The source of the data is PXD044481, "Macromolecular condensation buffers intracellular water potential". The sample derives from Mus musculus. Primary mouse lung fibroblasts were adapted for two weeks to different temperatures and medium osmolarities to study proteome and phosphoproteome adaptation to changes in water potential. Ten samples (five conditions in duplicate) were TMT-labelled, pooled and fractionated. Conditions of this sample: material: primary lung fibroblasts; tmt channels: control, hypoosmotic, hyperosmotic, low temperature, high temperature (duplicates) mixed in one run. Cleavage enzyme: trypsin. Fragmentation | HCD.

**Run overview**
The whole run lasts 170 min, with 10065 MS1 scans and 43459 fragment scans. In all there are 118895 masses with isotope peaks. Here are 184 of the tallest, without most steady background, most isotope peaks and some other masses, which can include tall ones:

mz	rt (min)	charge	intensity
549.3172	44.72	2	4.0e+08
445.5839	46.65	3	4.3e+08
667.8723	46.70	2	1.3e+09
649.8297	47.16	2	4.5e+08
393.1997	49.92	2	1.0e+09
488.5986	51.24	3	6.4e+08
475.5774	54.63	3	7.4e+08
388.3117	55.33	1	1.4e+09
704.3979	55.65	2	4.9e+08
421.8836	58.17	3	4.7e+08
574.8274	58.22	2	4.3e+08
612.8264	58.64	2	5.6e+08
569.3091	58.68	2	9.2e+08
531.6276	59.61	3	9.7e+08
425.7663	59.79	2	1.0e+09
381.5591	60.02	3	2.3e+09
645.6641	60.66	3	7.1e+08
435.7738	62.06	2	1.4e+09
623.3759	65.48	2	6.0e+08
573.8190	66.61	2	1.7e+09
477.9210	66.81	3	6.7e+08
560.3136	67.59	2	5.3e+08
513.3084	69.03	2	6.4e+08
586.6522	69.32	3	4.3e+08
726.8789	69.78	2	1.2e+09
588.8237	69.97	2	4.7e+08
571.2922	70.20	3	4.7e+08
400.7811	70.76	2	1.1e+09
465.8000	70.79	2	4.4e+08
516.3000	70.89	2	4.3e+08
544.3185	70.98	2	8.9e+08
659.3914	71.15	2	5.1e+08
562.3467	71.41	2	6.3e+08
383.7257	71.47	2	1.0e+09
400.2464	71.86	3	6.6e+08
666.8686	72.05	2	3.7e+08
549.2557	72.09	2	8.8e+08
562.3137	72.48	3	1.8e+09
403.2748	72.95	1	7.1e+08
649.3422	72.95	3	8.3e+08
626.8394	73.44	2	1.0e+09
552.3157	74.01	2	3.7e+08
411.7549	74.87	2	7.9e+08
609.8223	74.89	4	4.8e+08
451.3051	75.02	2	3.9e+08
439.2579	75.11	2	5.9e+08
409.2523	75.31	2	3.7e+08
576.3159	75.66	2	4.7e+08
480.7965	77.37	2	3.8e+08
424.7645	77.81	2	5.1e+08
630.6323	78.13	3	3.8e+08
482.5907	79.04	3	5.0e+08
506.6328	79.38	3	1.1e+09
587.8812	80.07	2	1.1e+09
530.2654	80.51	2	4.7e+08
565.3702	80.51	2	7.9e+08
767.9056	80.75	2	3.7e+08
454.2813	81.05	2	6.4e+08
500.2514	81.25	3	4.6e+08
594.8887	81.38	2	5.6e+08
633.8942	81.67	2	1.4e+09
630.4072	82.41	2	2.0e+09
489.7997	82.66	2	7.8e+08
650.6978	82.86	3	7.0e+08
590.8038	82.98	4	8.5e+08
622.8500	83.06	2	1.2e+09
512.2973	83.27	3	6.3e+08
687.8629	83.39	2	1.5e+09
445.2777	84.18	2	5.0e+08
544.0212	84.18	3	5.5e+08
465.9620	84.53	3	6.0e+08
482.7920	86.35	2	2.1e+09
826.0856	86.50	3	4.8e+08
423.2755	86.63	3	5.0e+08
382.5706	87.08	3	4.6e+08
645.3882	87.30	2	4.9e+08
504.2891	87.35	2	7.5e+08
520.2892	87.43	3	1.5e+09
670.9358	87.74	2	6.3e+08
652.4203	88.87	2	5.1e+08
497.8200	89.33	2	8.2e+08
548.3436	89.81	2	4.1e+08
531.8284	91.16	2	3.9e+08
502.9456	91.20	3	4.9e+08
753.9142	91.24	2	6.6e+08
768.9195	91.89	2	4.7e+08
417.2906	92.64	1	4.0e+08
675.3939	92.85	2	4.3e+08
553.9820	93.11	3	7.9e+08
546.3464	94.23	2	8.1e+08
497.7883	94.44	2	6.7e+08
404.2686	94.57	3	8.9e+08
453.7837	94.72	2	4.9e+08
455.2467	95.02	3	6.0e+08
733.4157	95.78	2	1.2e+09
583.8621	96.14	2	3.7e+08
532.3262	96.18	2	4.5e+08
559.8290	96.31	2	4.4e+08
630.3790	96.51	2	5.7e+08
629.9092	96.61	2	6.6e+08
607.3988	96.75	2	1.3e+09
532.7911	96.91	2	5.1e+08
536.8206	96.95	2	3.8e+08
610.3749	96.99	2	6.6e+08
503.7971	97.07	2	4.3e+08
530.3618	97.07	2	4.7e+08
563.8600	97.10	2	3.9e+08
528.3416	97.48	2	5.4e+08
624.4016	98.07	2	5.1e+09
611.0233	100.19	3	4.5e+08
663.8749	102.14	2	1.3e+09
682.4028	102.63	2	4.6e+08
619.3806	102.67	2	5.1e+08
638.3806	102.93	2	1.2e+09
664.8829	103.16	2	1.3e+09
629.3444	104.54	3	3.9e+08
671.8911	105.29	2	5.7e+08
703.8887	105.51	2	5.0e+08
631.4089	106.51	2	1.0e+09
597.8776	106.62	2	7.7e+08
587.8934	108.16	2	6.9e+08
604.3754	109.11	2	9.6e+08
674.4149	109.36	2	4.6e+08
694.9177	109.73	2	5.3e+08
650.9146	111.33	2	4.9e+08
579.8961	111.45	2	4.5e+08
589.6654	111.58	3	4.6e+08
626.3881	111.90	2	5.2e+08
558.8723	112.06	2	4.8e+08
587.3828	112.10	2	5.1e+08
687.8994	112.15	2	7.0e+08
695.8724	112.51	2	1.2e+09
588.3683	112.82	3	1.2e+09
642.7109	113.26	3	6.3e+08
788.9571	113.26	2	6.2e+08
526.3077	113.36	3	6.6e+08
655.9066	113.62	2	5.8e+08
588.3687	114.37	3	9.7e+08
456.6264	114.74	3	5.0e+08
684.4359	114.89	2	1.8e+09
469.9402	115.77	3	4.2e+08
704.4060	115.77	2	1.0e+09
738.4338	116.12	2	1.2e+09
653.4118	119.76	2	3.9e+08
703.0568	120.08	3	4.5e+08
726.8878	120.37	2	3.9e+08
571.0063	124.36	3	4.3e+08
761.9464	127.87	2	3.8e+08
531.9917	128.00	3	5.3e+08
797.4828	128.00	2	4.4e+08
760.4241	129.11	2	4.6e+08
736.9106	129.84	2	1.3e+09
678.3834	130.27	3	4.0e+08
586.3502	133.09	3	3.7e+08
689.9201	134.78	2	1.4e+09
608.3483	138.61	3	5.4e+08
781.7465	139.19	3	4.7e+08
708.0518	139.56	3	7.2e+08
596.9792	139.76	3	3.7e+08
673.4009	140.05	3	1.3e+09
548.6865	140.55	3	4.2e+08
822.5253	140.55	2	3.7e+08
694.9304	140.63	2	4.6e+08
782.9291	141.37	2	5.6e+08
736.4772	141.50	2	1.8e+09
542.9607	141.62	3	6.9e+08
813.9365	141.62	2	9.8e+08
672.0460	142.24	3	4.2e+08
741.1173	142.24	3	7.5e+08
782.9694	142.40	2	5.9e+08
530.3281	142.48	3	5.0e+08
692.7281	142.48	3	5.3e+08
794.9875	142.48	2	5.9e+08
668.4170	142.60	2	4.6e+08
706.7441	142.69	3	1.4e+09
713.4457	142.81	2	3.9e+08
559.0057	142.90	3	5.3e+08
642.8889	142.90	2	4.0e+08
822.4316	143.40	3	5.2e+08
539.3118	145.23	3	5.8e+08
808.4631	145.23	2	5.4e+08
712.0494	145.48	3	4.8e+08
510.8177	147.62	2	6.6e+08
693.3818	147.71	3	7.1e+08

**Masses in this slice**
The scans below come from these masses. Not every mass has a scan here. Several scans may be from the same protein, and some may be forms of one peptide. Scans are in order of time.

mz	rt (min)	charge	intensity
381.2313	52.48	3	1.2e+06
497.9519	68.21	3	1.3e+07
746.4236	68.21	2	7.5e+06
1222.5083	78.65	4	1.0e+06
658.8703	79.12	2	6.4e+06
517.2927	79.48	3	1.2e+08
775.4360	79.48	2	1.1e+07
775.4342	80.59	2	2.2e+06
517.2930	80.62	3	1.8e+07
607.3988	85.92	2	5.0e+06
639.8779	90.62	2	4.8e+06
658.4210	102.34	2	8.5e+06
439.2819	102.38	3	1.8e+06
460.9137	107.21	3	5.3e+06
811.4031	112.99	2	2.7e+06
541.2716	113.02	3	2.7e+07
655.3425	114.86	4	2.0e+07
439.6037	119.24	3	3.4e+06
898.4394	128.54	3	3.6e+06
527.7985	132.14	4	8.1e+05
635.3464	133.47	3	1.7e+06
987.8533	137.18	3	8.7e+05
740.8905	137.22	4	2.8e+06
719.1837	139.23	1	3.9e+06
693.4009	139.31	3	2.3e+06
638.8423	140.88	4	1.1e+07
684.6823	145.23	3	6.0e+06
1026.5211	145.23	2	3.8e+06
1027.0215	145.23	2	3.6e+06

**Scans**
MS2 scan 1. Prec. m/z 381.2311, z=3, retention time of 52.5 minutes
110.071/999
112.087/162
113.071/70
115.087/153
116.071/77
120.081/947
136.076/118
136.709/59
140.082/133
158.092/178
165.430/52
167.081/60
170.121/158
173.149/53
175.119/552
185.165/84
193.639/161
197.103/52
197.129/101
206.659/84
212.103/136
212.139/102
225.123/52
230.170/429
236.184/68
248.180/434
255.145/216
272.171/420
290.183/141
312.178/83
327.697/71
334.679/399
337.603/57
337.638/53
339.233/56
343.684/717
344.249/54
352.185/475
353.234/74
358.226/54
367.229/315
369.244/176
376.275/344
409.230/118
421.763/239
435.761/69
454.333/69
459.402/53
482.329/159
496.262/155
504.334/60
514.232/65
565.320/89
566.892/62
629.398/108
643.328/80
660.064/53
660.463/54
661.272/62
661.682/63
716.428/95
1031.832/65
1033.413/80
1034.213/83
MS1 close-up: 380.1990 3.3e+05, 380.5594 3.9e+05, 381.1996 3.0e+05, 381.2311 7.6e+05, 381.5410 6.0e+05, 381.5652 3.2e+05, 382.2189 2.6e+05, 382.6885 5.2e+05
Annotation: y1 +R 175.119, y2 +P 272.171, y3 +H 409.230, y4 +S 496.262, y5 +F 643.328, b1++ +[+229.1629]-R 193.639, b4++ +LFS 367.229, b5++ +H 435.761, y1-NH3 158.092, y2-NH3 255.145, b2-NH3 482.329, b3-NH3 629.398, b4-NH3 716.428, b4-H2O++ 358.226, H immonium 110.071, R-NH3 immonium 112.087, F immonium 120.081, intact tag 230.170
Top candidate: [+229.1629]-RLFSHPR
Estimated confidence: confident
Alternatives: -
From: Ribonucleoprotein PTB-binding 1 (Raver1, Q9CW46)

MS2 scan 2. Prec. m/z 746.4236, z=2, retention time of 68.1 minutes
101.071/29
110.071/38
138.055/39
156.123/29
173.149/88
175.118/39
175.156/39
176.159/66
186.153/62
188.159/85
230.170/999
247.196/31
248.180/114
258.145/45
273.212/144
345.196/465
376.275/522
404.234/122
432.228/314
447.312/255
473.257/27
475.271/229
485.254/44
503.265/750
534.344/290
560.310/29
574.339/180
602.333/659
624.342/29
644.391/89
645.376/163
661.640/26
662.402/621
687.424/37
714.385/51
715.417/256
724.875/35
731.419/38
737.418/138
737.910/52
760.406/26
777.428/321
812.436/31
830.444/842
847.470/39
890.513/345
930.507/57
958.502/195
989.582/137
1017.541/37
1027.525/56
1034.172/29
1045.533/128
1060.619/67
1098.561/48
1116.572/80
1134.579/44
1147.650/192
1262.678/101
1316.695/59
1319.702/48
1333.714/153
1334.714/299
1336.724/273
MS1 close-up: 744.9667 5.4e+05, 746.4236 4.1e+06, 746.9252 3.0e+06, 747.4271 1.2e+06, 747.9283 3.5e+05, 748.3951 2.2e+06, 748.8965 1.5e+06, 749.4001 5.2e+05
Annotation: y1 +K[+229.1629] 376.275, y2 +A 447.312, y3 +S 534.344, y4 +Q 662.402, y5 +D 777.428, y6 +L 890.513, y7 +V 989.582, y8 +A 1060.619, y9 +S 1147.650, b1 +[+229.1629]-D 345.196, b2 +S 432.228, b3 +A 503.265, b4 +V 602.333, b5 +L 715.417, b6 +D 830.444, b7 +Q 958.502, b8 +S 1045.533, b9 +A 1116.572, y4-H2O 644.391, y4-NH3 645.376, y5-NH3 760.406, b3-H2O 485.254, b6-H2O 812.436, b8-H2O 1027.525, b9-H2O 1098.561, a2 404.234, a3 475.271, a4 574.339, a5 687.424, a7 930.507, a8 1017.541, parent-H2O++ 737.418, parent-NH3++ 737.910, internal SAV 258.145, Q immonium 101.071, intact tag 230.170
Top candidate: [+229.1629]-DSAVLDQSAK[+229.1629]
Estimated confidence: confident
Alternatives: -
From: Rab11 family-interacting protein 5 (Rab11fip5, Q6ZQ33)

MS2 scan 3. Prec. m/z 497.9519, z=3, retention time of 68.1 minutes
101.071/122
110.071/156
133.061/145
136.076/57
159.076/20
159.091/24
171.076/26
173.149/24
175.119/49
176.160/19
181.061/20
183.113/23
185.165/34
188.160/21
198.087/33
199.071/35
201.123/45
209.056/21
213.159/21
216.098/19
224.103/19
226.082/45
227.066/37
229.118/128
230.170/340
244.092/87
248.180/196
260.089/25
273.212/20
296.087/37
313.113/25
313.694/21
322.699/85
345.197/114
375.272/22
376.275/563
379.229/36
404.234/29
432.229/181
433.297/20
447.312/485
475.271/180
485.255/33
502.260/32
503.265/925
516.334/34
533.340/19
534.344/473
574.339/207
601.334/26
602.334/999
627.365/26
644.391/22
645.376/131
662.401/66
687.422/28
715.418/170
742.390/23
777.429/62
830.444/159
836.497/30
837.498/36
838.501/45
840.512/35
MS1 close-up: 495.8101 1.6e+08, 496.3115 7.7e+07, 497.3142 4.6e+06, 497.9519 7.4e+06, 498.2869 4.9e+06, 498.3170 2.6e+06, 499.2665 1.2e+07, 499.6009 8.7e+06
The same neutral mass as scan 2, in a different charge state and at about the same time. Recurring here: scan 2's b4, b5, b6, y1, y2, y3, y4 and y5.
Annotation: y1 +K[+229.1629] 376.275, y2 +A 447.312, y3 +S 534.344, y4 +Q 662.401, y5 +D 777.429, b1 +[+229.1629]-D 345.197, b2 +S 432.229, b3 +A 503.265, b4 +V 602.334, b5 +L 715.418, b6 +D 830.444, y3-H2O 516.334, y4-H2O 644.391, y4-NH3 645.376, y4-H2O++ 322.699, b3-H2O 485.255, a2 404.234, a3 475.271, a4 574.339, a5 687.422, internal SA 159.076, internal VL-CO 185.165, internal QS-H2O 198.087, internal LD-CO 201.123, internal VL 213.159, internal QS 216.098, internal LD 229.118, internal DQ 244.092, Q immonium 101.071, intact tag 230.170
Top candidate: [+229.1629]-DSAVLDQSAK[+229.1629]
Estimated confidence: confident
Alternatives: -
From: Rab11 family-interacting protein 5 (Rab11fip5, Q6ZQ33)

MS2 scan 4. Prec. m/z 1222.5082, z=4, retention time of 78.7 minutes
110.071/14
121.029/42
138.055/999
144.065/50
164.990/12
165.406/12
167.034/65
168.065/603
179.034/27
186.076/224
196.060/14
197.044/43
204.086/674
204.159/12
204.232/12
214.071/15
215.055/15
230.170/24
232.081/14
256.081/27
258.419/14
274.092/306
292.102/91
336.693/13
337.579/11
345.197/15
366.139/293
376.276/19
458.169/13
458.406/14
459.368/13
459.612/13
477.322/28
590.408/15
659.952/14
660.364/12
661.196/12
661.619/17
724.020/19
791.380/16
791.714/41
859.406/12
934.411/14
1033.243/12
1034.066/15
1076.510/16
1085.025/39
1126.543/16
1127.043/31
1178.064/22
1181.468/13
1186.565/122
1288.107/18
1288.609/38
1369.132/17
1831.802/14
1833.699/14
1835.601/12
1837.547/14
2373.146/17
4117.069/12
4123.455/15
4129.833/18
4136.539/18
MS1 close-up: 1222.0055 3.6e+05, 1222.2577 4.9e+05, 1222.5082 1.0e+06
Annotation: y1 +K[+229.1629] 376.276, y2 +T 477.322, y3 +L 590.408, b1 +[+229.1629]-D 345.197, b6 934.411, b8 +C[+57.0215]S 1181.468, HexNAc fragment oxonium 138.055, HexNAc fragment oxonium 144.065, HexNAc-2H2O oxonium 168.065, HexNAc-H2O oxonium 186.076, HexNAc oxonium 204.086, HexHexNAc oxonium 366.139, Y1+++ 791.380, Y0++ 1085.025, Y1++ 1186.565, Y2++ 1288.107, Y3++ 1369.132, H immonium 110.071, intact tag 230.170, Y1+++ iso1 791.714, Y2++ iso1 1288.609
Top candidate: [+229.1629]-DTC[+57.0215]AQEC[+57.0215]SHFNLTK[+229.1629] with an N-glycan of about 2718 Da, composition not settled
Estimated confidence: probable
Alternatives: -
From: Integrin beta-1 (Itgb1, P09055)

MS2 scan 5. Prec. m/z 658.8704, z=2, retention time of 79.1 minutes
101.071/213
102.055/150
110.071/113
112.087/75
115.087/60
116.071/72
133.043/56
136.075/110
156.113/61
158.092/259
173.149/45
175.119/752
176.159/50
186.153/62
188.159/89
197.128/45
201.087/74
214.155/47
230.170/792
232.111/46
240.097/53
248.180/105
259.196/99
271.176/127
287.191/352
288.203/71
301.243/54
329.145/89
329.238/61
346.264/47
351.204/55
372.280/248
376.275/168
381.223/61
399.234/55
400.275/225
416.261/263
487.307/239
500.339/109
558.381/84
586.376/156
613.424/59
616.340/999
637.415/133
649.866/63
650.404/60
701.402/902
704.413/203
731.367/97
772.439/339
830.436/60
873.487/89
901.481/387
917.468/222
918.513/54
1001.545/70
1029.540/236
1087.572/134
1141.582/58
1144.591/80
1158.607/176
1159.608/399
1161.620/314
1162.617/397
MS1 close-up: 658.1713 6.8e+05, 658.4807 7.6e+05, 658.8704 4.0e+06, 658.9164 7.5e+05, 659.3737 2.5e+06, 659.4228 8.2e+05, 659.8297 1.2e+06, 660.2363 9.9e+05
Annotation: y1 +R 175.119, y2 +I 288.203, y3 +Q 416.261, y5 +AE 616.340, y6 +D 731.367, y7 +V 830.436, y8 +S 917.468, b1 +[+229.1629]-G 287.191, b2 +I 400.275, b3 +S 487.307, b4 +V 586.376, b5 +D 701.402, b6 +A 772.439, b7 +E 901.481, b8 +Q 1029.540, y1-NH3 158.092, y2-NH3 271.176, y3-NH3 399.234, a1 259.196, a2 372.280, a4 558.381, a7 873.487, a8 1001.545, parent-H2O++ 649.866, internal AE 201.087, internal AEQ 329.145, Q immonium 101.071, E immonium 102.055, R-NH3 immonium 112.087, intact tag 230.170
Top candidate: [+229.1629]-GISVDAEQIR
Estimated confidence: confident
Alternatives: -
From: HEAT repeat-containing protein 1 (Heatr1, G3X9B1)

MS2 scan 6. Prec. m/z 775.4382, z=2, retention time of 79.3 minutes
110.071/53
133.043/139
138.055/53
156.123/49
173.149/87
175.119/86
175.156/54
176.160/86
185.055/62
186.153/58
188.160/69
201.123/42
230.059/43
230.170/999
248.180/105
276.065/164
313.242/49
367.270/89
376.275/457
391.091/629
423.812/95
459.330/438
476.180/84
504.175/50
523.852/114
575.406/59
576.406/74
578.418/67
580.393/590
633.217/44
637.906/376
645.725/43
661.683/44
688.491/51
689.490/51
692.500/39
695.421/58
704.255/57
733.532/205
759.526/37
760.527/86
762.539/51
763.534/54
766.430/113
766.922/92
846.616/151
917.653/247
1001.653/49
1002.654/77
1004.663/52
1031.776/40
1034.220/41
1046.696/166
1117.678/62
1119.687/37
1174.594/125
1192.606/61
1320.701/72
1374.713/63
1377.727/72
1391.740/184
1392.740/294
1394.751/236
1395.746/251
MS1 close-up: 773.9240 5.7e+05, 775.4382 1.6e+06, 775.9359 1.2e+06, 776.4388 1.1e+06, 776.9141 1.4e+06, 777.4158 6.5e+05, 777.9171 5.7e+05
Annotation: y1 +K[+229.1629] 376.275, y2 +K[+229.1629] 733.532, y3 +L 846.616, y4 +A 917.653, y4++ 459.330, y5 +E 1046.696, y5++ 523.852, y6++ +L 580.393, y7++ +D 637.906, y8++ +D 695.421, b2 +C[+57.0215]D 276.065, b3 +D 391.091, b4 +L 504.175, b5 +E 633.217, b6 +A 704.255, b8 +LK[+229.1629] 1174.594, a1 133.043, a4 476.180, parent-H2O++ 766.430, parent-NH3++ 766.922, intact tag 230.170
Top candidate: C[+57.0215]DDLEALK[+229.1629]K[+229.1629]
Estimated confidence: confident
Alternatives: -
From: Integrin beta-1 (Itgb1, P09055)

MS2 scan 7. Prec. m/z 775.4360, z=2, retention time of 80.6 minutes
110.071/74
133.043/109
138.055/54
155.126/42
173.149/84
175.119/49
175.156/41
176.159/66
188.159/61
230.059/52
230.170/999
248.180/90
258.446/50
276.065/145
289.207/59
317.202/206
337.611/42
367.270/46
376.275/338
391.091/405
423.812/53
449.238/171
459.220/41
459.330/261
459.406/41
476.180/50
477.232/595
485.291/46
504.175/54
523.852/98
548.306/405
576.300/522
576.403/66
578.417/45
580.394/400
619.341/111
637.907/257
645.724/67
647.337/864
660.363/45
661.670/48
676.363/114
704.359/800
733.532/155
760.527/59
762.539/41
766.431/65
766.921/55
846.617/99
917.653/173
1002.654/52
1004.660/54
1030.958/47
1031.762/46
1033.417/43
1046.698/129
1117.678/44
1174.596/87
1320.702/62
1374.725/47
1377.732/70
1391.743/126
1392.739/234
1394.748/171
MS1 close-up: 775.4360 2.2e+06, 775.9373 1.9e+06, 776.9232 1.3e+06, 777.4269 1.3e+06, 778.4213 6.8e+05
Same precursor as scan 6. Recurring here: that scan's y2, y3, y4, y4++, y5, y5++, y6++ and y7++.
Annotation: y1 +K[+229.1629] 376.275, y2 +K[+229.1629] 733.532, y3 +L 846.617, y4 +A 917.653, y4++ 459.330, y5 +E 1046.698, y5++ 523.852, y6++ +L 580.394, y7++ +D 637.907, b2 +C[+57.0215]D 276.065, b3 +D 391.091, b4 +L 504.175, b8 1174.596, a1 133.043, a4 476.180, parent-H2O++ 766.431, parent-NH3++ 766.921, intact tag 230.170
Top candidate: C[+57.0215]DDLEALK[+229.1629]K[+229.1629]
Estimated confidence: confident
Alternatives: -
From: Integrin beta-1 (Itgb1, P09055)

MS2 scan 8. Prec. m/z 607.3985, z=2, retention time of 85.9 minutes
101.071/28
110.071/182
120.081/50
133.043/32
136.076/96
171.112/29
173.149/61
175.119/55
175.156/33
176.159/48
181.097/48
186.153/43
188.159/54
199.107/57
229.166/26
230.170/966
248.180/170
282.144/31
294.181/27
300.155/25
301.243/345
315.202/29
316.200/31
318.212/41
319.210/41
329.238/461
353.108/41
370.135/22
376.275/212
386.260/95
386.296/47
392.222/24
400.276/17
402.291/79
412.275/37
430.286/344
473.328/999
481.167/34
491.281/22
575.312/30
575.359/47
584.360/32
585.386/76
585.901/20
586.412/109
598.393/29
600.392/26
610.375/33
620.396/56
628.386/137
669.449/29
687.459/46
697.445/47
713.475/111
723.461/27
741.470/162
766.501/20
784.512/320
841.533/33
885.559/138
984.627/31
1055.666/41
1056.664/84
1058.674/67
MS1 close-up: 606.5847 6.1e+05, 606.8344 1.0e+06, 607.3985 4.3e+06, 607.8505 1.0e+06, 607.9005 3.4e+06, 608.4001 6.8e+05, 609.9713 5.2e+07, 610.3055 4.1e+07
Annotation: y1 +K[+229.1629] 376.275, y2 +P 473.328, y3 +L 586.412, y4 +T 687.459, y5 +P 784.512, y6 +T 885.559, b1 +[+229.1629]-V 329.238, b2 +T 430.286, b4 +PT 628.386, b5 +L 741.470, y4-H2O 669.449, y5-H2O 766.501, b2-H2O 412.275, b4-H2O 610.375, b5-H2O 723.461, a1 301.243, a2 402.291, a4 600.392, a5 713.475, parent-H2O++ 598.393, internal TP-CO 171.112, internal TP-H2O 181.097, internal TP 199.107, internal TPT-H2O 282.144, internal TPT 300.155, intact tag 230.170
Top candidate: [+229.1629]-VTPTLPK[+229.1629]
Estimated confidence: confident
Alternatives: -
From: Histone lysine demethylase PHF8 (Phf8, Q80TJ7)

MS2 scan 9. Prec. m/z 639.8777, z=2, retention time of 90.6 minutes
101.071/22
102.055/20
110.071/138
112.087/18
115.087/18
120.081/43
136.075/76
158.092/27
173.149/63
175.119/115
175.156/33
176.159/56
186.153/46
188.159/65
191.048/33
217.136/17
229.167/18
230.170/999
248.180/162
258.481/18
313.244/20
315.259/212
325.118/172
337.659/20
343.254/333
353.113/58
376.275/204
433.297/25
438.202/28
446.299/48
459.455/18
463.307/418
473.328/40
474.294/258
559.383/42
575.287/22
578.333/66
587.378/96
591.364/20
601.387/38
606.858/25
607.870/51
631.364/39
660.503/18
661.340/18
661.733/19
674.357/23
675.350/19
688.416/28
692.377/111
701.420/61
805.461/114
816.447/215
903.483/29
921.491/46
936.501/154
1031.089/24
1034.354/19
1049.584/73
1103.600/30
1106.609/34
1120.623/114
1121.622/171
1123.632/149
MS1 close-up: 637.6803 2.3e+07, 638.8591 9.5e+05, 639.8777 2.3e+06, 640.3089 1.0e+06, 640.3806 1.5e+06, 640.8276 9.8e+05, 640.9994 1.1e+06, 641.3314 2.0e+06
Annotation: y1 +K[+229.1629] 376.275, y2 +S 463.307, y3 +D 578.333, y4 +N 692.377, y5 +L 805.461, y6 +M 936.501, b1 +[+229.1629]-L 343.254, b2 +M 474.294, b3 +L 587.378, b4 +N 701.420, b5 +D 816.447, b6 +S 903.483, y4-NH3 675.350, a1 315.259, a2 446.299, a3 559.383, parent-NH3++ 631.364, intact tag 230.170
Top candidate: [+229.1629]-LMLNDSK[+229.1629]
Estimated confidence: confident
Alternatives: -
From: E3 ubiquitin-protein ligase UBR2 (Ubr2, Q6WKZ8)

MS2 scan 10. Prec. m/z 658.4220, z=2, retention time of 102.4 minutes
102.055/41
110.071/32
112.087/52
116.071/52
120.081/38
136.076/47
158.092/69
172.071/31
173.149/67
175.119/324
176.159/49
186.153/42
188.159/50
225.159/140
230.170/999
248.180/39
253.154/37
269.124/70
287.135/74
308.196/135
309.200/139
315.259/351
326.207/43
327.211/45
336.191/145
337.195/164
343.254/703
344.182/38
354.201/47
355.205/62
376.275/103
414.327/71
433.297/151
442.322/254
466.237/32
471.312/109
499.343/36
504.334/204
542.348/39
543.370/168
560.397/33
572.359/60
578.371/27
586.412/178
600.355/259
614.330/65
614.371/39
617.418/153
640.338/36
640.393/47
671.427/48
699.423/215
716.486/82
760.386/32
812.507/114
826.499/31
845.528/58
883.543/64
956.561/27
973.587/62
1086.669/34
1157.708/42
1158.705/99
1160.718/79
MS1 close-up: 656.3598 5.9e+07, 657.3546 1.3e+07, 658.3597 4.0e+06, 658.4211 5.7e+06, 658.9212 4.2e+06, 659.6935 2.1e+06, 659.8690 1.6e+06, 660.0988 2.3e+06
Annotation: y1 +K[+229.1629] 376.275, y2 +G 433.297, y3 +A 504.334, y4 +I 617.418, y5 +V 716.486, y6 +E 845.528, y7 +Q 973.587, b1 +[+229.1629]-L 343.254, b2 +Q 471.312, b3 +E 600.355, b4 +V 699.423, b5 +I 812.507, b6 +A 883.543, y7-NH3 956.561, a1 315.259, a3 572.359, a4 671.427, E immonium 102.055, intact tag 230.170
Top candidate: [+229.1629]-LQEVIAGK[+229.1629]
Estimated confidence: confident
Alternatives: -
From: Breast cancer metastasis-suppressor 1-like protein (Brms1l, Q3U1T3)

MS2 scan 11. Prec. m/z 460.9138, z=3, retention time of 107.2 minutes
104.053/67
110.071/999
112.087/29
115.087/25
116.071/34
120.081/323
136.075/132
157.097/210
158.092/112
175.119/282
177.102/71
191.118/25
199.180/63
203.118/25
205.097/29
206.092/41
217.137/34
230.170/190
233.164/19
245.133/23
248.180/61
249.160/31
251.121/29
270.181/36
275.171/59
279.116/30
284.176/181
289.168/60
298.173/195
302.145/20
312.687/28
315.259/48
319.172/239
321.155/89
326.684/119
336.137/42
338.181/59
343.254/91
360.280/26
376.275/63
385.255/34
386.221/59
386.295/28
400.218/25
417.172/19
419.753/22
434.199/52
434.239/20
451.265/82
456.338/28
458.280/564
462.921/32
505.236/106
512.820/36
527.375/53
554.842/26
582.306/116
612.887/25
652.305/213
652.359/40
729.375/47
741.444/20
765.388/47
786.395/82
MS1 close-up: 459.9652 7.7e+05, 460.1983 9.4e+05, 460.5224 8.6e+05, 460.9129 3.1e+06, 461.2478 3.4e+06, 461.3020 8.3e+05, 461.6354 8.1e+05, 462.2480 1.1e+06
Annotation: y1 +R 175.119, y2 +Y 338.181, y3 +L 451.265, y4 +M 582.306, y5 +F 729.375, y6 +G 786.395, b1 +[+229.1629]-L 343.254, b2 +D 458.280, b3++ +H 298.173, b4 +G 652.359, b4++ 326.684, b5++ +F 400.218, y1-NH3 158.092, y2-NH3 321.155, y3-NH3 434.239, b3-H2O++ 289.168, a1 315.259, internal GF-CO 177.102, internal GF 205.097, internal ML-CO 217.137, internal ML 245.133, internal FM-CO 251.121, internal FM 279.116, internal GFM 336.137, M immonium 104.053, H immonium 110.071, R-NH3 immonium 112.087, F immonium 120.081, Y immonium 136.075, intact tag 230.170
Top candidate: [+229.1629]-LDHGFMLYR
Estimated confidence: confident
Alternatives: -
From: Beta-galactosidase-1-like protein (Glb1l, Q8VC60)

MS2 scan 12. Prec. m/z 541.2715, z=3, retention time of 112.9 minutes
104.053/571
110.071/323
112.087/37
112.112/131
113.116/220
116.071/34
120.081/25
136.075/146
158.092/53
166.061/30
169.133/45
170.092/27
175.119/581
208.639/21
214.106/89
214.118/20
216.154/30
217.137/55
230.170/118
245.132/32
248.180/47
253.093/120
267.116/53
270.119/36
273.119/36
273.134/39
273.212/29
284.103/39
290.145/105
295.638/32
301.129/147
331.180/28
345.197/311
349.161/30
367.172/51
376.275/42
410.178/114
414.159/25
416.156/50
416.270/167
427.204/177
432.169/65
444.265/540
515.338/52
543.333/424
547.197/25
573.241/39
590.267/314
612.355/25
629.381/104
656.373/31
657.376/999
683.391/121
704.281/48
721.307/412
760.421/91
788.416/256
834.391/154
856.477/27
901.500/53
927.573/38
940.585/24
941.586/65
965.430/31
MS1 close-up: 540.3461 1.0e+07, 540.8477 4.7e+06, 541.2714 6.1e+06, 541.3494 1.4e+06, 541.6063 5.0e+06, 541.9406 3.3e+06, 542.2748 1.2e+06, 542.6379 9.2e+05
Annotation: y1 +R 175.119, y2 +D 290.145, y3 +H 427.204, y3++ 214.106, y4 +Y 590.267, y4++ 295.638, y5 +M 721.307, y6 +L 834.391, y7 +M 965.430, b1 +[+229.1629]-D 345.197, b2 +V 444.265, b3 +V 543.333, b4 +N 657.376, b5 +M 788.416, b6 +L 901.500, y1-NH3 158.092, y2-NH3 273.119, y3-NH3 410.178, y4-NH3 573.241, y5-NH3 704.281, a2 416.270, a3 515.338, a4 629.381, a5 760.421, internal VN 214.118, internal ML-CO 217.137, internal ML 245.132, internal HD 253.093, internal YH-CO 273.134, internal YH 301.129, internal YHD 416.156, internal MYH 432.169, internal MYHD 547.197, M immonium 104.053, H immonium 110.071, R-NH3 immonium 112.087, Y immonium 136.075, intact tag 230.170
Top candidate: [+229.1629]-DVVNMLMYHDR
Estimated confidence: confident
Alternatives: -
From: Glycogen phosphorylase, brain form (Pygb, Q8CI94)

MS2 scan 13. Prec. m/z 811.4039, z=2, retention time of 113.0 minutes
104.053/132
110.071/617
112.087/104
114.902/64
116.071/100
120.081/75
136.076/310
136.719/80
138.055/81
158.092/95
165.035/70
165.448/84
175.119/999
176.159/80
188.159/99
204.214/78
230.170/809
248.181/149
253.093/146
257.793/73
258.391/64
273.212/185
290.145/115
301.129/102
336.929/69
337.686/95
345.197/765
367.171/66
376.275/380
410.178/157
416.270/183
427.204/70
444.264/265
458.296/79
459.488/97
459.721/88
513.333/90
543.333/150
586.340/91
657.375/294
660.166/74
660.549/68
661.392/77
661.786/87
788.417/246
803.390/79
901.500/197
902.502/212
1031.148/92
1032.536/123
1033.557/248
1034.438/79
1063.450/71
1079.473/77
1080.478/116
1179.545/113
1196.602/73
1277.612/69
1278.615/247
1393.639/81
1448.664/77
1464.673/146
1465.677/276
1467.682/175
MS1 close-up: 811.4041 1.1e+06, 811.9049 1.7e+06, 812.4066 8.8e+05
Same neutral mass as scan 12, at another charge and at about the same time. Recurring here: scan 12's b2, b3, b4, b5, b6, y1, y2 and y3.
Annotation: y1 +R 175.119, y2 +D 290.145, y3 +H 427.204, y8 1079.473, y10 +VV 1277.612, b1 +[+229.1629]-D 345.197, b2 +V 444.264, b3 +V 543.333, b4 +N 657.375, b5 +M 788.417, b6 +L 901.500, b7 +M 1032.536, y1-NH3 158.092, y3-NH3 410.178, a2 416.270, internal HD 253.093, internal YH 301.129, M immonium 104.053, H immonium 110.071, R-NH3 immonium 112.087, Y immonium 136.076, intact tag 230.170, b6 iso1 902.502
Top candidate: [+229.1629]-DVVNMLMYHDR
Estimated confidence: confident
Alternatives: -
From: Glycogen phosphorylase, brain form (Pygb, Q8CI94)

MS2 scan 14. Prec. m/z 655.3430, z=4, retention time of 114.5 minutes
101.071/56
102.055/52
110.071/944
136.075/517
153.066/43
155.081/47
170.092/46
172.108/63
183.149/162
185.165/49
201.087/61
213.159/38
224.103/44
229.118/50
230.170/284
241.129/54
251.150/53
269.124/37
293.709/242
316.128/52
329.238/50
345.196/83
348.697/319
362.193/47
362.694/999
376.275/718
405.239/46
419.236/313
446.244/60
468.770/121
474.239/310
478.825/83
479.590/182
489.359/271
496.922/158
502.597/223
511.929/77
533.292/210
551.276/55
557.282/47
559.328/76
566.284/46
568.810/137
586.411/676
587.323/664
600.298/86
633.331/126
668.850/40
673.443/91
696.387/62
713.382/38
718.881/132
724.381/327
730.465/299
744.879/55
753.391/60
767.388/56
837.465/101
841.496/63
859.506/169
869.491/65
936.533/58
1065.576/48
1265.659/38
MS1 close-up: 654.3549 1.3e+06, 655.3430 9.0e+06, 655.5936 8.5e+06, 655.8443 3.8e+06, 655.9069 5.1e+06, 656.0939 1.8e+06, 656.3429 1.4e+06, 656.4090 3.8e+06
Annotation: no assignments
Top candidate: unidentified

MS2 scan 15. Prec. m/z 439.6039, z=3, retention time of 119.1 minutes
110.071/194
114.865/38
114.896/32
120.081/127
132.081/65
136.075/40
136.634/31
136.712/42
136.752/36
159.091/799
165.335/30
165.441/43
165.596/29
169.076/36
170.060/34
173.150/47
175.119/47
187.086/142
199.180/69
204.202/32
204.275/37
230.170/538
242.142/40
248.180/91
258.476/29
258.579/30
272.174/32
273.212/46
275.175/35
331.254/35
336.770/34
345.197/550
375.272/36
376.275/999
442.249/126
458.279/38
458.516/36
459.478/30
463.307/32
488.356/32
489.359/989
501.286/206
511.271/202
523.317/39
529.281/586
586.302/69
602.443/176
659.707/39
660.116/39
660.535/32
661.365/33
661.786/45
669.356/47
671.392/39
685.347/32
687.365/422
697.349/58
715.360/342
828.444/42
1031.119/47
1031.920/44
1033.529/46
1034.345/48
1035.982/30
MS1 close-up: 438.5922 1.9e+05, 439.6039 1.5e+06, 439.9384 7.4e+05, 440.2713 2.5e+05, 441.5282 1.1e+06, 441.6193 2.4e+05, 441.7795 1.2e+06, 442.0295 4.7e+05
Annotation: y1 +K[+229.1629] 376.275, y2 +I 489.359, y3 +I 602.443, b1 +[+229.1629]-D 345.197, b2 +P 442.249, b3 +S 529.281, b4 +W 715.360, b5 +I 828.444, b3-H2O 511.271, b4-H2O 697.349, a3 501.286, a4 687.365, W immonium 159.091, intact tag 230.170
Top candidate: [+229.1629]-DPSWIIK[+229.1629]
Estimated confidence: confident
Alternatives: -
From: Presequence protease, mitochondrial (Pitrm1, Q8K411)

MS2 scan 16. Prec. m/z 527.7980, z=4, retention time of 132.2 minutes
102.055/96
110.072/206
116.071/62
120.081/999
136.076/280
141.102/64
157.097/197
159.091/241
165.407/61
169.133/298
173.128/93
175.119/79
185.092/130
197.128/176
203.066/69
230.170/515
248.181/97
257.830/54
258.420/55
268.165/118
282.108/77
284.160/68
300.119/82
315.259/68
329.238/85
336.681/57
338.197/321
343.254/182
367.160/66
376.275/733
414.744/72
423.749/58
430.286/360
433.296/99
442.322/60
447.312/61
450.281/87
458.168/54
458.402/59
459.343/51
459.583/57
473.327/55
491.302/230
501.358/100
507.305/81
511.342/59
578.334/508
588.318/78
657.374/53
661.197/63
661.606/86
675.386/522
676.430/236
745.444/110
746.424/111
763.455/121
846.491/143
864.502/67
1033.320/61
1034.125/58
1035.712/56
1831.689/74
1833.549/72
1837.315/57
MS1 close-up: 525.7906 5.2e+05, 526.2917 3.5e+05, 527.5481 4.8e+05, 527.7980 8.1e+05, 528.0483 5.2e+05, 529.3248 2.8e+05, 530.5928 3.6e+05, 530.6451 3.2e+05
Annotation: y1 +K[+229.1629] 376.275, y2 +D 491.302, y3 +S 578.334, y4 +P 675.386, y4++ 338.197, y5 +A 746.424, b1 +[+229.1629]-L 343.254, b2 +S 430.286, b5 +VFS 763.455, b6 +T 864.502, y4-H2O 657.374, b3-H2O 511.342, b5-H2O 745.444, b6-H2O 846.491, a1 315.259, a3 501.358, internal SP-CO 157.097, internal PV-CO 169.133, internal SP 185.092, internal PV 197.128, internal DS 203.066, internal PVA 268.165, internal DSP-H2O 282.108, internal SPV 284.160, internal DSP 300.119, F immonium 120.081, intact tag 230.170
Top candidate: [+229.1629]-LSVFSTVDSPVAPSDK[+229.1629] at M+1
Estimated confidence: confident
Alternatives: -
From: Presequence protease, mitochondrial (Pitrm1, Q8K411)

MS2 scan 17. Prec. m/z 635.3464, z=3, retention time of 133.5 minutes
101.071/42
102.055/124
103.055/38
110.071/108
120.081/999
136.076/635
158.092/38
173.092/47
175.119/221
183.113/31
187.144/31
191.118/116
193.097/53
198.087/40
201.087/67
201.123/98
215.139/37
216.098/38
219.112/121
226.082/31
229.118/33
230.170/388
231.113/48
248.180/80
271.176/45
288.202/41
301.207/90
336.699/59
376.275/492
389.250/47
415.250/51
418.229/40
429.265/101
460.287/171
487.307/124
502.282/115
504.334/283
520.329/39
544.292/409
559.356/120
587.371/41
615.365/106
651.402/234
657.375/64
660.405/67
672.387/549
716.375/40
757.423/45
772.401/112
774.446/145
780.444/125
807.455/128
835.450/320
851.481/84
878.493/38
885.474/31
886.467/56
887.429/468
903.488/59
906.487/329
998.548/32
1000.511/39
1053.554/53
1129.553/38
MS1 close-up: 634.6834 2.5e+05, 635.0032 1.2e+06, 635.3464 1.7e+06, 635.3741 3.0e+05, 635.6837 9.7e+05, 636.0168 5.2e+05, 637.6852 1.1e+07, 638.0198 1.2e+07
Annotation: y1 +K[+229.1629] 376.275, y2 +Q 504.334, y3 +F 651.402, y4 +E 780.444, y5 +A 851.481, y6 +F 998.548, b2 +[+229.1629]-GQ 415.250, b3 +S 502.282, b4 +L 615.365, b5 +G 672.387, b6 +Y 835.450, b7 +A 906.487, b8 +F 1053.554, y2-NH3 487.307, a4 587.371, a6 807.455, a7 878.493, internal AE-CO 173.092, internal SL-H2O 183.113, internal AF-CO 191.118, internal QS-H2O 198.087, internal AE 201.087, internal SL 201.123, internal QS 216.098, internal AF 219.112, Q immonium 101.071, E immonium 102.055, F immonium 120.081, Y immonium 136.076, intact tag 230.170
Top candidate: [+229.1629]-GQSLGYAFAEFQK[+229.1629]
Estimated confidence: confident
Alternatives: -
From: RNA-binding protein 28 (Rbm28, Q8CGC6)
Likely co-fragmented peptide: [+229.1629]-AQDLDDLENTVATLR (3+), giving y1 175.119, y2 288.202, y3 389.250, b2 429.265, y4 460.287, b3 544.292, y5 559.356, b4 657.375, y6 660.405, b5 772.401, y7 774.446, b6 887.429, y8 903.488, b7 1000.511, b8 1129.553

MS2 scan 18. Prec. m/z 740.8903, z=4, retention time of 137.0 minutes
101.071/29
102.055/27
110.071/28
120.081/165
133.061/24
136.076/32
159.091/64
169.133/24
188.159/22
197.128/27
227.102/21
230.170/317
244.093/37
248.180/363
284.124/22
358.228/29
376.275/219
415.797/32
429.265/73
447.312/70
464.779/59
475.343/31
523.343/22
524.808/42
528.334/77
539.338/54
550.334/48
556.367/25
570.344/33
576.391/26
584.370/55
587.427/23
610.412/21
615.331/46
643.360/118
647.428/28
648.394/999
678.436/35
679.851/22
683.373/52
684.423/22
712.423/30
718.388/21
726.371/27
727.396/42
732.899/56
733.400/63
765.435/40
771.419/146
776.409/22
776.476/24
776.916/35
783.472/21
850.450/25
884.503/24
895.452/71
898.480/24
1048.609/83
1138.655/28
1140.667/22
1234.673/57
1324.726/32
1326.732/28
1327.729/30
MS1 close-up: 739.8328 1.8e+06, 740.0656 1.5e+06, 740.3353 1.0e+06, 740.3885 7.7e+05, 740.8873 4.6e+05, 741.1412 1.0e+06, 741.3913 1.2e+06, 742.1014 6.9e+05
Annotation: y1 +K[+229.1629] 376.275, y2 +F 523.343, y3 +C[+57.0215] 683.373, y5 +PD 895.452, y8++ +PK[+229.1629]D 732.899, y9++ +S 776.409, b1 +[+229.1629]-Q 358.228, b2 +A 429.265, b3 +V 528.334, b4 +D 643.360, b5 +Q 771.419, b6 +I 884.503, internal PK[+229.1629]D 570.344, Q immonium 101.071, F immonium 120.081, intact tag 230.170, y8++ iso1 733.400, y9++ iso1 776.916
Top candidate: [+229.1629]-QAVDQISSGFFSPK[+229.1629]DPDC[+57.0215]FK[+229.1629]
Estimated confidence: confident
Alternatives: -
From: Glycogen phosphorylase, brain form (Pygb, Q8CI94)

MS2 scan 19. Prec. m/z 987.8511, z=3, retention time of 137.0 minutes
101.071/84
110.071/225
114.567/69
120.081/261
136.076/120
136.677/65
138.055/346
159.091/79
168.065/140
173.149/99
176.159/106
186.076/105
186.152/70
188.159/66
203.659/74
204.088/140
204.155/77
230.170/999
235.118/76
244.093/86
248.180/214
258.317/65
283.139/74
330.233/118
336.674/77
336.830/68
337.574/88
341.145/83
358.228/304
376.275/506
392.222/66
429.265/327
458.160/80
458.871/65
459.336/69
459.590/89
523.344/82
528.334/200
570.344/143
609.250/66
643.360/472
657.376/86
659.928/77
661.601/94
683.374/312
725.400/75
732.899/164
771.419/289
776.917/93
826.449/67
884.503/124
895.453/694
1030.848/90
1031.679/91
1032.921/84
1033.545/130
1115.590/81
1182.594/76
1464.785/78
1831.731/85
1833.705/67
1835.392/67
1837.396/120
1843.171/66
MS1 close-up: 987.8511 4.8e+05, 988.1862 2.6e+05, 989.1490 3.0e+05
Annotation: y1 +K[+229.1629] 376.275, y2 +F 523.344, y3 +C[+57.0215] 683.374, y5 +PD 895.453, y8 +PK[+229.1629]D 1464.785, y8++ 732.899, b1 +[+229.1629]-Q 358.228, b2 +A 429.265, b3 +V 528.334, b4 +D 643.360, b5 +Q 771.419, b6 +I 884.503, b9 +SSG 1115.590, b15++ 1033.545, a1 330.233, internal DQ 244.093, internal PK[+229.1629]D 570.344, internal SPK[+229.1629]D 657.376, Q immonium 101.071, F immonium 120.081, intact tag 230.170
Top candidate: [+229.1629]-QAVDQISSGFFSPK[+229.1629]DPDC[+57.0215]FK[+229.1629] at M+1
Estimated confidence: confident
Alternatives: -
From: Glycogen phosphorylase, brain form (Pygb, Q8CI94)

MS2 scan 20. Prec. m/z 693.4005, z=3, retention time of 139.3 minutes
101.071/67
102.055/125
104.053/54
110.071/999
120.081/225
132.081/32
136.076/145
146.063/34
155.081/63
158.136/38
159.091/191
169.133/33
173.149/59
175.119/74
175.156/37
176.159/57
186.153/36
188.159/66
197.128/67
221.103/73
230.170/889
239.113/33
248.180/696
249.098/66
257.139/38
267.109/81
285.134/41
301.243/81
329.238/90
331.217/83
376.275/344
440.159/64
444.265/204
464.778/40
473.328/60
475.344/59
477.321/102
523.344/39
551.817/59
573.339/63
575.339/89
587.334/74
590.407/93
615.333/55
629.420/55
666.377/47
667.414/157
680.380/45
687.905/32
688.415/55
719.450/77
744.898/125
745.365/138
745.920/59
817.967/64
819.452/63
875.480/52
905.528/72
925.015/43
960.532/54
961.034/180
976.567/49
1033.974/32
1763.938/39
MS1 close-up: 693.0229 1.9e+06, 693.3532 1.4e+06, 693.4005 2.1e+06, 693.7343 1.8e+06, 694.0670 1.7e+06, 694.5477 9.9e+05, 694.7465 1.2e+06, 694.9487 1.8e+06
Annotation: y1 +K[+229.1629] 376.275, y2 +T 477.321, y3 +I 590.407, y4 +E 719.450, y5 +W 905.528, y6 +A 976.567, y7++ +K[+229.1629] 667.414, y9++ +WD 817.967, y10++ +D 875.480, b1 +[+229.1629]-V 329.238, b2 +D 444.265, b4 +WD 745.365, b5++ +K[+229.1629] 551.817, b6++ +A 587.334, b7++ +W 680.380, b8++ +E 744.898, a1 301.243, E immonium 102.055, W immonium 159.091, intact tag 230.170
Top candidate: [+229.1629]-VDWDK[+229.1629]AWEITK[+229.1629]
Estimated confidence: confident
Alternatives: -
From: Glycogen phosphorylase, brain form (Pygb, Q8CI94)

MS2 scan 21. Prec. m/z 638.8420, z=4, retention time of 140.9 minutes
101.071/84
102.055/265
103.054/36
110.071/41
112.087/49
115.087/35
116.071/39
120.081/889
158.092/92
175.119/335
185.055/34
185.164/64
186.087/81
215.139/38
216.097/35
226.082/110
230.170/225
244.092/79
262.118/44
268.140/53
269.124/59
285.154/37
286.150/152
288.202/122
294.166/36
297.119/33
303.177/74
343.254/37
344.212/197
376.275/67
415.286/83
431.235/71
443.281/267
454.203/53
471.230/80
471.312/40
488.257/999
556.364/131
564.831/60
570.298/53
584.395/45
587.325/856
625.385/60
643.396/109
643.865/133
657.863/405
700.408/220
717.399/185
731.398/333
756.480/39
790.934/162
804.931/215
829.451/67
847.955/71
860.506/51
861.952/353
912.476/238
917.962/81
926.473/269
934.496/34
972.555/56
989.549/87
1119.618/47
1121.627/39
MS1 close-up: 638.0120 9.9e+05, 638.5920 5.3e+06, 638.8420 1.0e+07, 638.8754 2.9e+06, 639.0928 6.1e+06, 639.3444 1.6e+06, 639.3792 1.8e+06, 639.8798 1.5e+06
Annotation: y1 +R 175.119, y2 +Q 303.177, y3 +Q 431.235, y4 +G 488.257, y5 +V 587.325, y5++ 294.166, y6 +L 700.408, y7 +E 829.451, b1 +[+229.1629]-N 344.212, b2 +V 443.281, b3 +L 556.364, b4 +S 643.396, b5 +L 756.480, b7 +TD 972.555, b8++ +R 564.831, b10++ +GE 657.863, b11++ +F 731.398, b12++ +F 804.931, b13++ +N 861.952, b14++ +E 926.473, y1-NH3 158.092, y2-NH3 286.150, y4-NH3 471.230, y5-NH3 570.298, b4-H2O 625.385, b14-NH3++ 917.962, a2 415.286, internal GQ 186.087, internal LT 215.139, internal NE-CO 216.097, internal NE-H2O 226.082, internal NE 244.092, internal FN 262.118, internal VGQ 285.154, Q immonium 101.071, E immonium 102.055, R-NH3 immonium 112.087, F immonium 120.081, intact tag 230.170
Top candidate: [+229.1629]-NVLSLTDRGEFFNELVGQQR at M+1
Estimated confidence: confident
Alternatives: -
From: Integrin beta-1 (Itgb1, P09055)

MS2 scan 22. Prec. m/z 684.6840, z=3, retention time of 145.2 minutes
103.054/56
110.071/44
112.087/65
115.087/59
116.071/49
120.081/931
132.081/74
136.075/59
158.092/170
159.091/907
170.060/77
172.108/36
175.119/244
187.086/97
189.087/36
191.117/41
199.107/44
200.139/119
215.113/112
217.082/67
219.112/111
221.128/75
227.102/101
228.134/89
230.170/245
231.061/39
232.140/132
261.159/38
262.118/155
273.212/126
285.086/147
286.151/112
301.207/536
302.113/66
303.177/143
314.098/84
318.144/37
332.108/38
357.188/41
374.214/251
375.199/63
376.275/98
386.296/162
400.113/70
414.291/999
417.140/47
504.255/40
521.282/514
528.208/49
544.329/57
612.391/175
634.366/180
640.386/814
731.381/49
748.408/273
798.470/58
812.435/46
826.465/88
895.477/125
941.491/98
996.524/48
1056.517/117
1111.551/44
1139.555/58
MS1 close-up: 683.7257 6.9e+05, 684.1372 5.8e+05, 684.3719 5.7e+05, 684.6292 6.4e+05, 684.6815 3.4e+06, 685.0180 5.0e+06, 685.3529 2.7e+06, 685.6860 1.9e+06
Annotation: y1 +R 175.119, y2 +G 232.140, y3 +A 303.177, y4 +A 374.214, y5 +F 521.282, y6 +I 634.366, y7 +N 748.408, y8 +F 895.477, y9 +T 996.524, y10 +D 1111.551, b1 +[+229.1629]-A 301.207, b2 +L 414.291, b4 +PE 640.386, b5 +W 826.465, b6 +D 941.491, b7 +D 1056.517, y1-NH3 158.092, y2-NH3 215.113, y3-NH3 286.151, y4-NH3 357.188, y5-NH3 504.255, y7-NH3 731.381, b8-H2O 1139.555, a1 273.212, a2 386.296, a4 612.391, a5 798.470, internal DT-CO 189.087, internal FA-CO 191.117, internal PE-CO 199.107, internal NI-CO 200.139, internal DT 217.082, internal FA 219.112, internal PE 227.102, internal NI 228.134, internal DD 231.061, internal IF 261.159, internal FN 262.118, internal WD 302.113, internal DDT-H2O 314.098, internal DDT 332.108, internal WDD 417.140, internal PEWD 528.208, R-NH3 immonium 112.087, F immonium 120.081, W immonium 159.091, intact tag 230.170
Top candidate: [+229.1629]-ALPEWDDTFNIFAAGR
Estimated confidence: confident
Alternatives: -
From: Rab11 family-interacting protein 5 (Rab11fip5, Q6ZQ33)

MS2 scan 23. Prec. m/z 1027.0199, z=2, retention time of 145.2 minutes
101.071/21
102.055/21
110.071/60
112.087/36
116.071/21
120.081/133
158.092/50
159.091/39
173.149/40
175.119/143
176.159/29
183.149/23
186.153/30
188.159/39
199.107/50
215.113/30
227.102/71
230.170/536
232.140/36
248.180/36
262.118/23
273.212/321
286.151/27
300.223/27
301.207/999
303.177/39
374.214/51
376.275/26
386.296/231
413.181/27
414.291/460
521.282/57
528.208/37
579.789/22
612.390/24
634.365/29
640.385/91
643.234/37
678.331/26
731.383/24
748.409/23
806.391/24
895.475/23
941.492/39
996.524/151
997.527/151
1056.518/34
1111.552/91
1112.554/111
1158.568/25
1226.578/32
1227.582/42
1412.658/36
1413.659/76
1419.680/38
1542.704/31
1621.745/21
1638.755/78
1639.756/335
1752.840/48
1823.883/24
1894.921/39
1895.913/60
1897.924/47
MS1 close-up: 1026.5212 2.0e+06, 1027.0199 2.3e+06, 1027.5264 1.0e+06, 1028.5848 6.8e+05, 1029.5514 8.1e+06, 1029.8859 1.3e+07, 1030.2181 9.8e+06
Annotation: y1 +R 175.119, y2 +G 232.140, y3 +A 303.177, y4 +A 374.214, y5 +F 521.282, y6 +I 634.365, y7 +N 748.409, y8 +F 895.475, y9 +T 996.524, y10 +D 1111.552, y11 +D 1226.578, y12 +W 1412.658, y14 +PE 1638.755, b1 +[+229.1629]-A 301.207, b2 +L 414.291, b4 +PE 640.385, b6 +WD 941.492, b7 +D 1056.518, y1-NH3 158.092, y2-NH3 215.113, y3-NH3 286.151, y7-NH3 731.383, a1 273.212, a2 386.296, a4 612.390, internal PE-CO 199.107, internal PE 227.102, internal FN 262.118, internal PEW 413.181, internal PEWD 528.208, internal PEWDD 643.234, E immonium 102.055, R-NH3 immonium 112.087, F immonium 120.081, W immonium 159.091, intact tag 230.170, y9 iso1 997.527, y10 iso1 1112.554, y11 iso1 1227.582, y12 iso1 1413.659, y14 iso1 1639.756
Top candidate: [+229.1629]-ALPEWDDTFNIFAAGR at M+1
Estimated confidence: confident
Alternatives: -
From: Rab11 family-interacting protein 5 (Rab11fip5, Q6ZQ33)

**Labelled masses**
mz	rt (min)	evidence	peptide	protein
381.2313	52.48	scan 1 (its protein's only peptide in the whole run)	[+229.1629]-RLFSHPR	Raver1 (rests on one peptide)
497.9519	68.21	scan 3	[+229.1629]-DSAVLDQSAK[+229.1629]	Rab11fip5
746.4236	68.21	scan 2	[+229.1629]-DSAVLDQSAK[+229.1629]	Rab11fip5
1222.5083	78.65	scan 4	[+229.1629]-DTC[+57.0215]AQEC[+57.0215]SHFNLTK[+229.1629] plus an N-glycan near 2718 Da; its composition is open	Itgb1
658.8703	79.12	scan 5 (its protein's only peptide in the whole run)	[+229.1629]-GISVDAEQIR	Heatr1 (rests on one peptide)
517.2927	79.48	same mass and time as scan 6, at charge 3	C[+57.0215]DDLEALK[+229.1629]K[+229.1629]	Itgb1
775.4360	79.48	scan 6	C[+57.0215]DDLEALK[+229.1629]K[+229.1629]	Itgb1
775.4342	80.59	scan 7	C[+57.0215]DDLEALK[+229.1629]K[+229.1629]	Itgb1
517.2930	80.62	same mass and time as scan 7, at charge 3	C[+57.0215]DDLEALK[+229.1629]K[+229.1629]	Itgb1
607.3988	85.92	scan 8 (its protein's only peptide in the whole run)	[+229.1629]-VTPTLPK[+229.1629]	Phf8 (rests on one peptide)
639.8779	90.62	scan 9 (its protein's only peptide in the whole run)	[+229.1629]-LMLNDSK[+229.1629]	Ubr2 (rests on one peptide)
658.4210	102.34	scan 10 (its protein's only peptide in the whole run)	[+229.1629]-LQEVIAGK[+229.1629]	Brms1l (rests on one peptide)
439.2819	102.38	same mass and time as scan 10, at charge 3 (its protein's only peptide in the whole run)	[+229.1629]-LQEVIAGK[+229.1629]	Brms1l (rests on one peptide)
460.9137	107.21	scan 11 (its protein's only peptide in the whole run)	[+229.1629]-LDHGFMLYR	Glb1l (rests on one peptide)
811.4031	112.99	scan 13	[+229.1629]-DVVNMLMYHDR	Pygb
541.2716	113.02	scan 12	[+229.1629]-DVVNMLMYHDR	Pygb
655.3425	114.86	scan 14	no label	-
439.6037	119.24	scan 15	[+229.1629]-DPSWIIK[+229.1629]	Pitrm1
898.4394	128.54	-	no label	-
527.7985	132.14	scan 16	[+229.1629]-LSVFSTVDSPVAPSDK[+229.1629] at M+1	Pitrm1
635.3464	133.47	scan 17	[+229.1629]-GQSLGYAFAEFQK[+229.1629]	Rbm28
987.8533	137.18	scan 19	[+229.1629]-QAVDQISSGFFSPK[+229.1629]DPDC[+57.0215]FK[+229.1629] at M+1	Pygb
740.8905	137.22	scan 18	[+229.1629]-QAVDQISSGFFSPK[+229.1629]DPDC[+57.0215]FK[+229.1629]	Pygb
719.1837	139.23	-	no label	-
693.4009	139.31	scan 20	[+229.1629]-VDWDK[+229.1629]AWEITK[+229.1629]	Pygb
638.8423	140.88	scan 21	[+229.1629]-NVLSLTDRGEFFNELVGQQR at M+1	Itgb1
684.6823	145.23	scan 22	[+229.1629]-ALPEWDDTFNIFAAGR	Rab11fip5
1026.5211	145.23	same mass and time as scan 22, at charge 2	[+229.1629]-ALPEWDDTFNIFAAGR	Rab11fip5
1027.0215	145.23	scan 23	[+229.1629]-ALPEWDDTFNIFAAGR at M+1	Rab11fip5

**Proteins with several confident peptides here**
- Scans 2, 3, 22 and 23: 2 peptides of Rab11 family-interacting protein 5 (Rab11fip5, Q6ZQ33). These scans cover residues 665-680 and 1287-1296 of its 1353 residues.
- Scans 4, 6, 7 and 21: 3 peptides of Integrin beta-1 (Itgb1, P09055). These scans cover residues 64-72, 221-240 and 659-672 of its 798 residues.
- Scans 12, 13, 18, 19 and 20: 3 peptides of Glycogen phosphorylase, brain form (Pygb, Q8CI94). These scans cover residues 360-370 and 741-771 of its 843 residues.
- Scans 15 and 16: 2 peptides of Presequence protease, mitochondrial (Pitrm1, Q8K411). These scans cover residues 956-971 and 1030-1036 of its 1036 residues.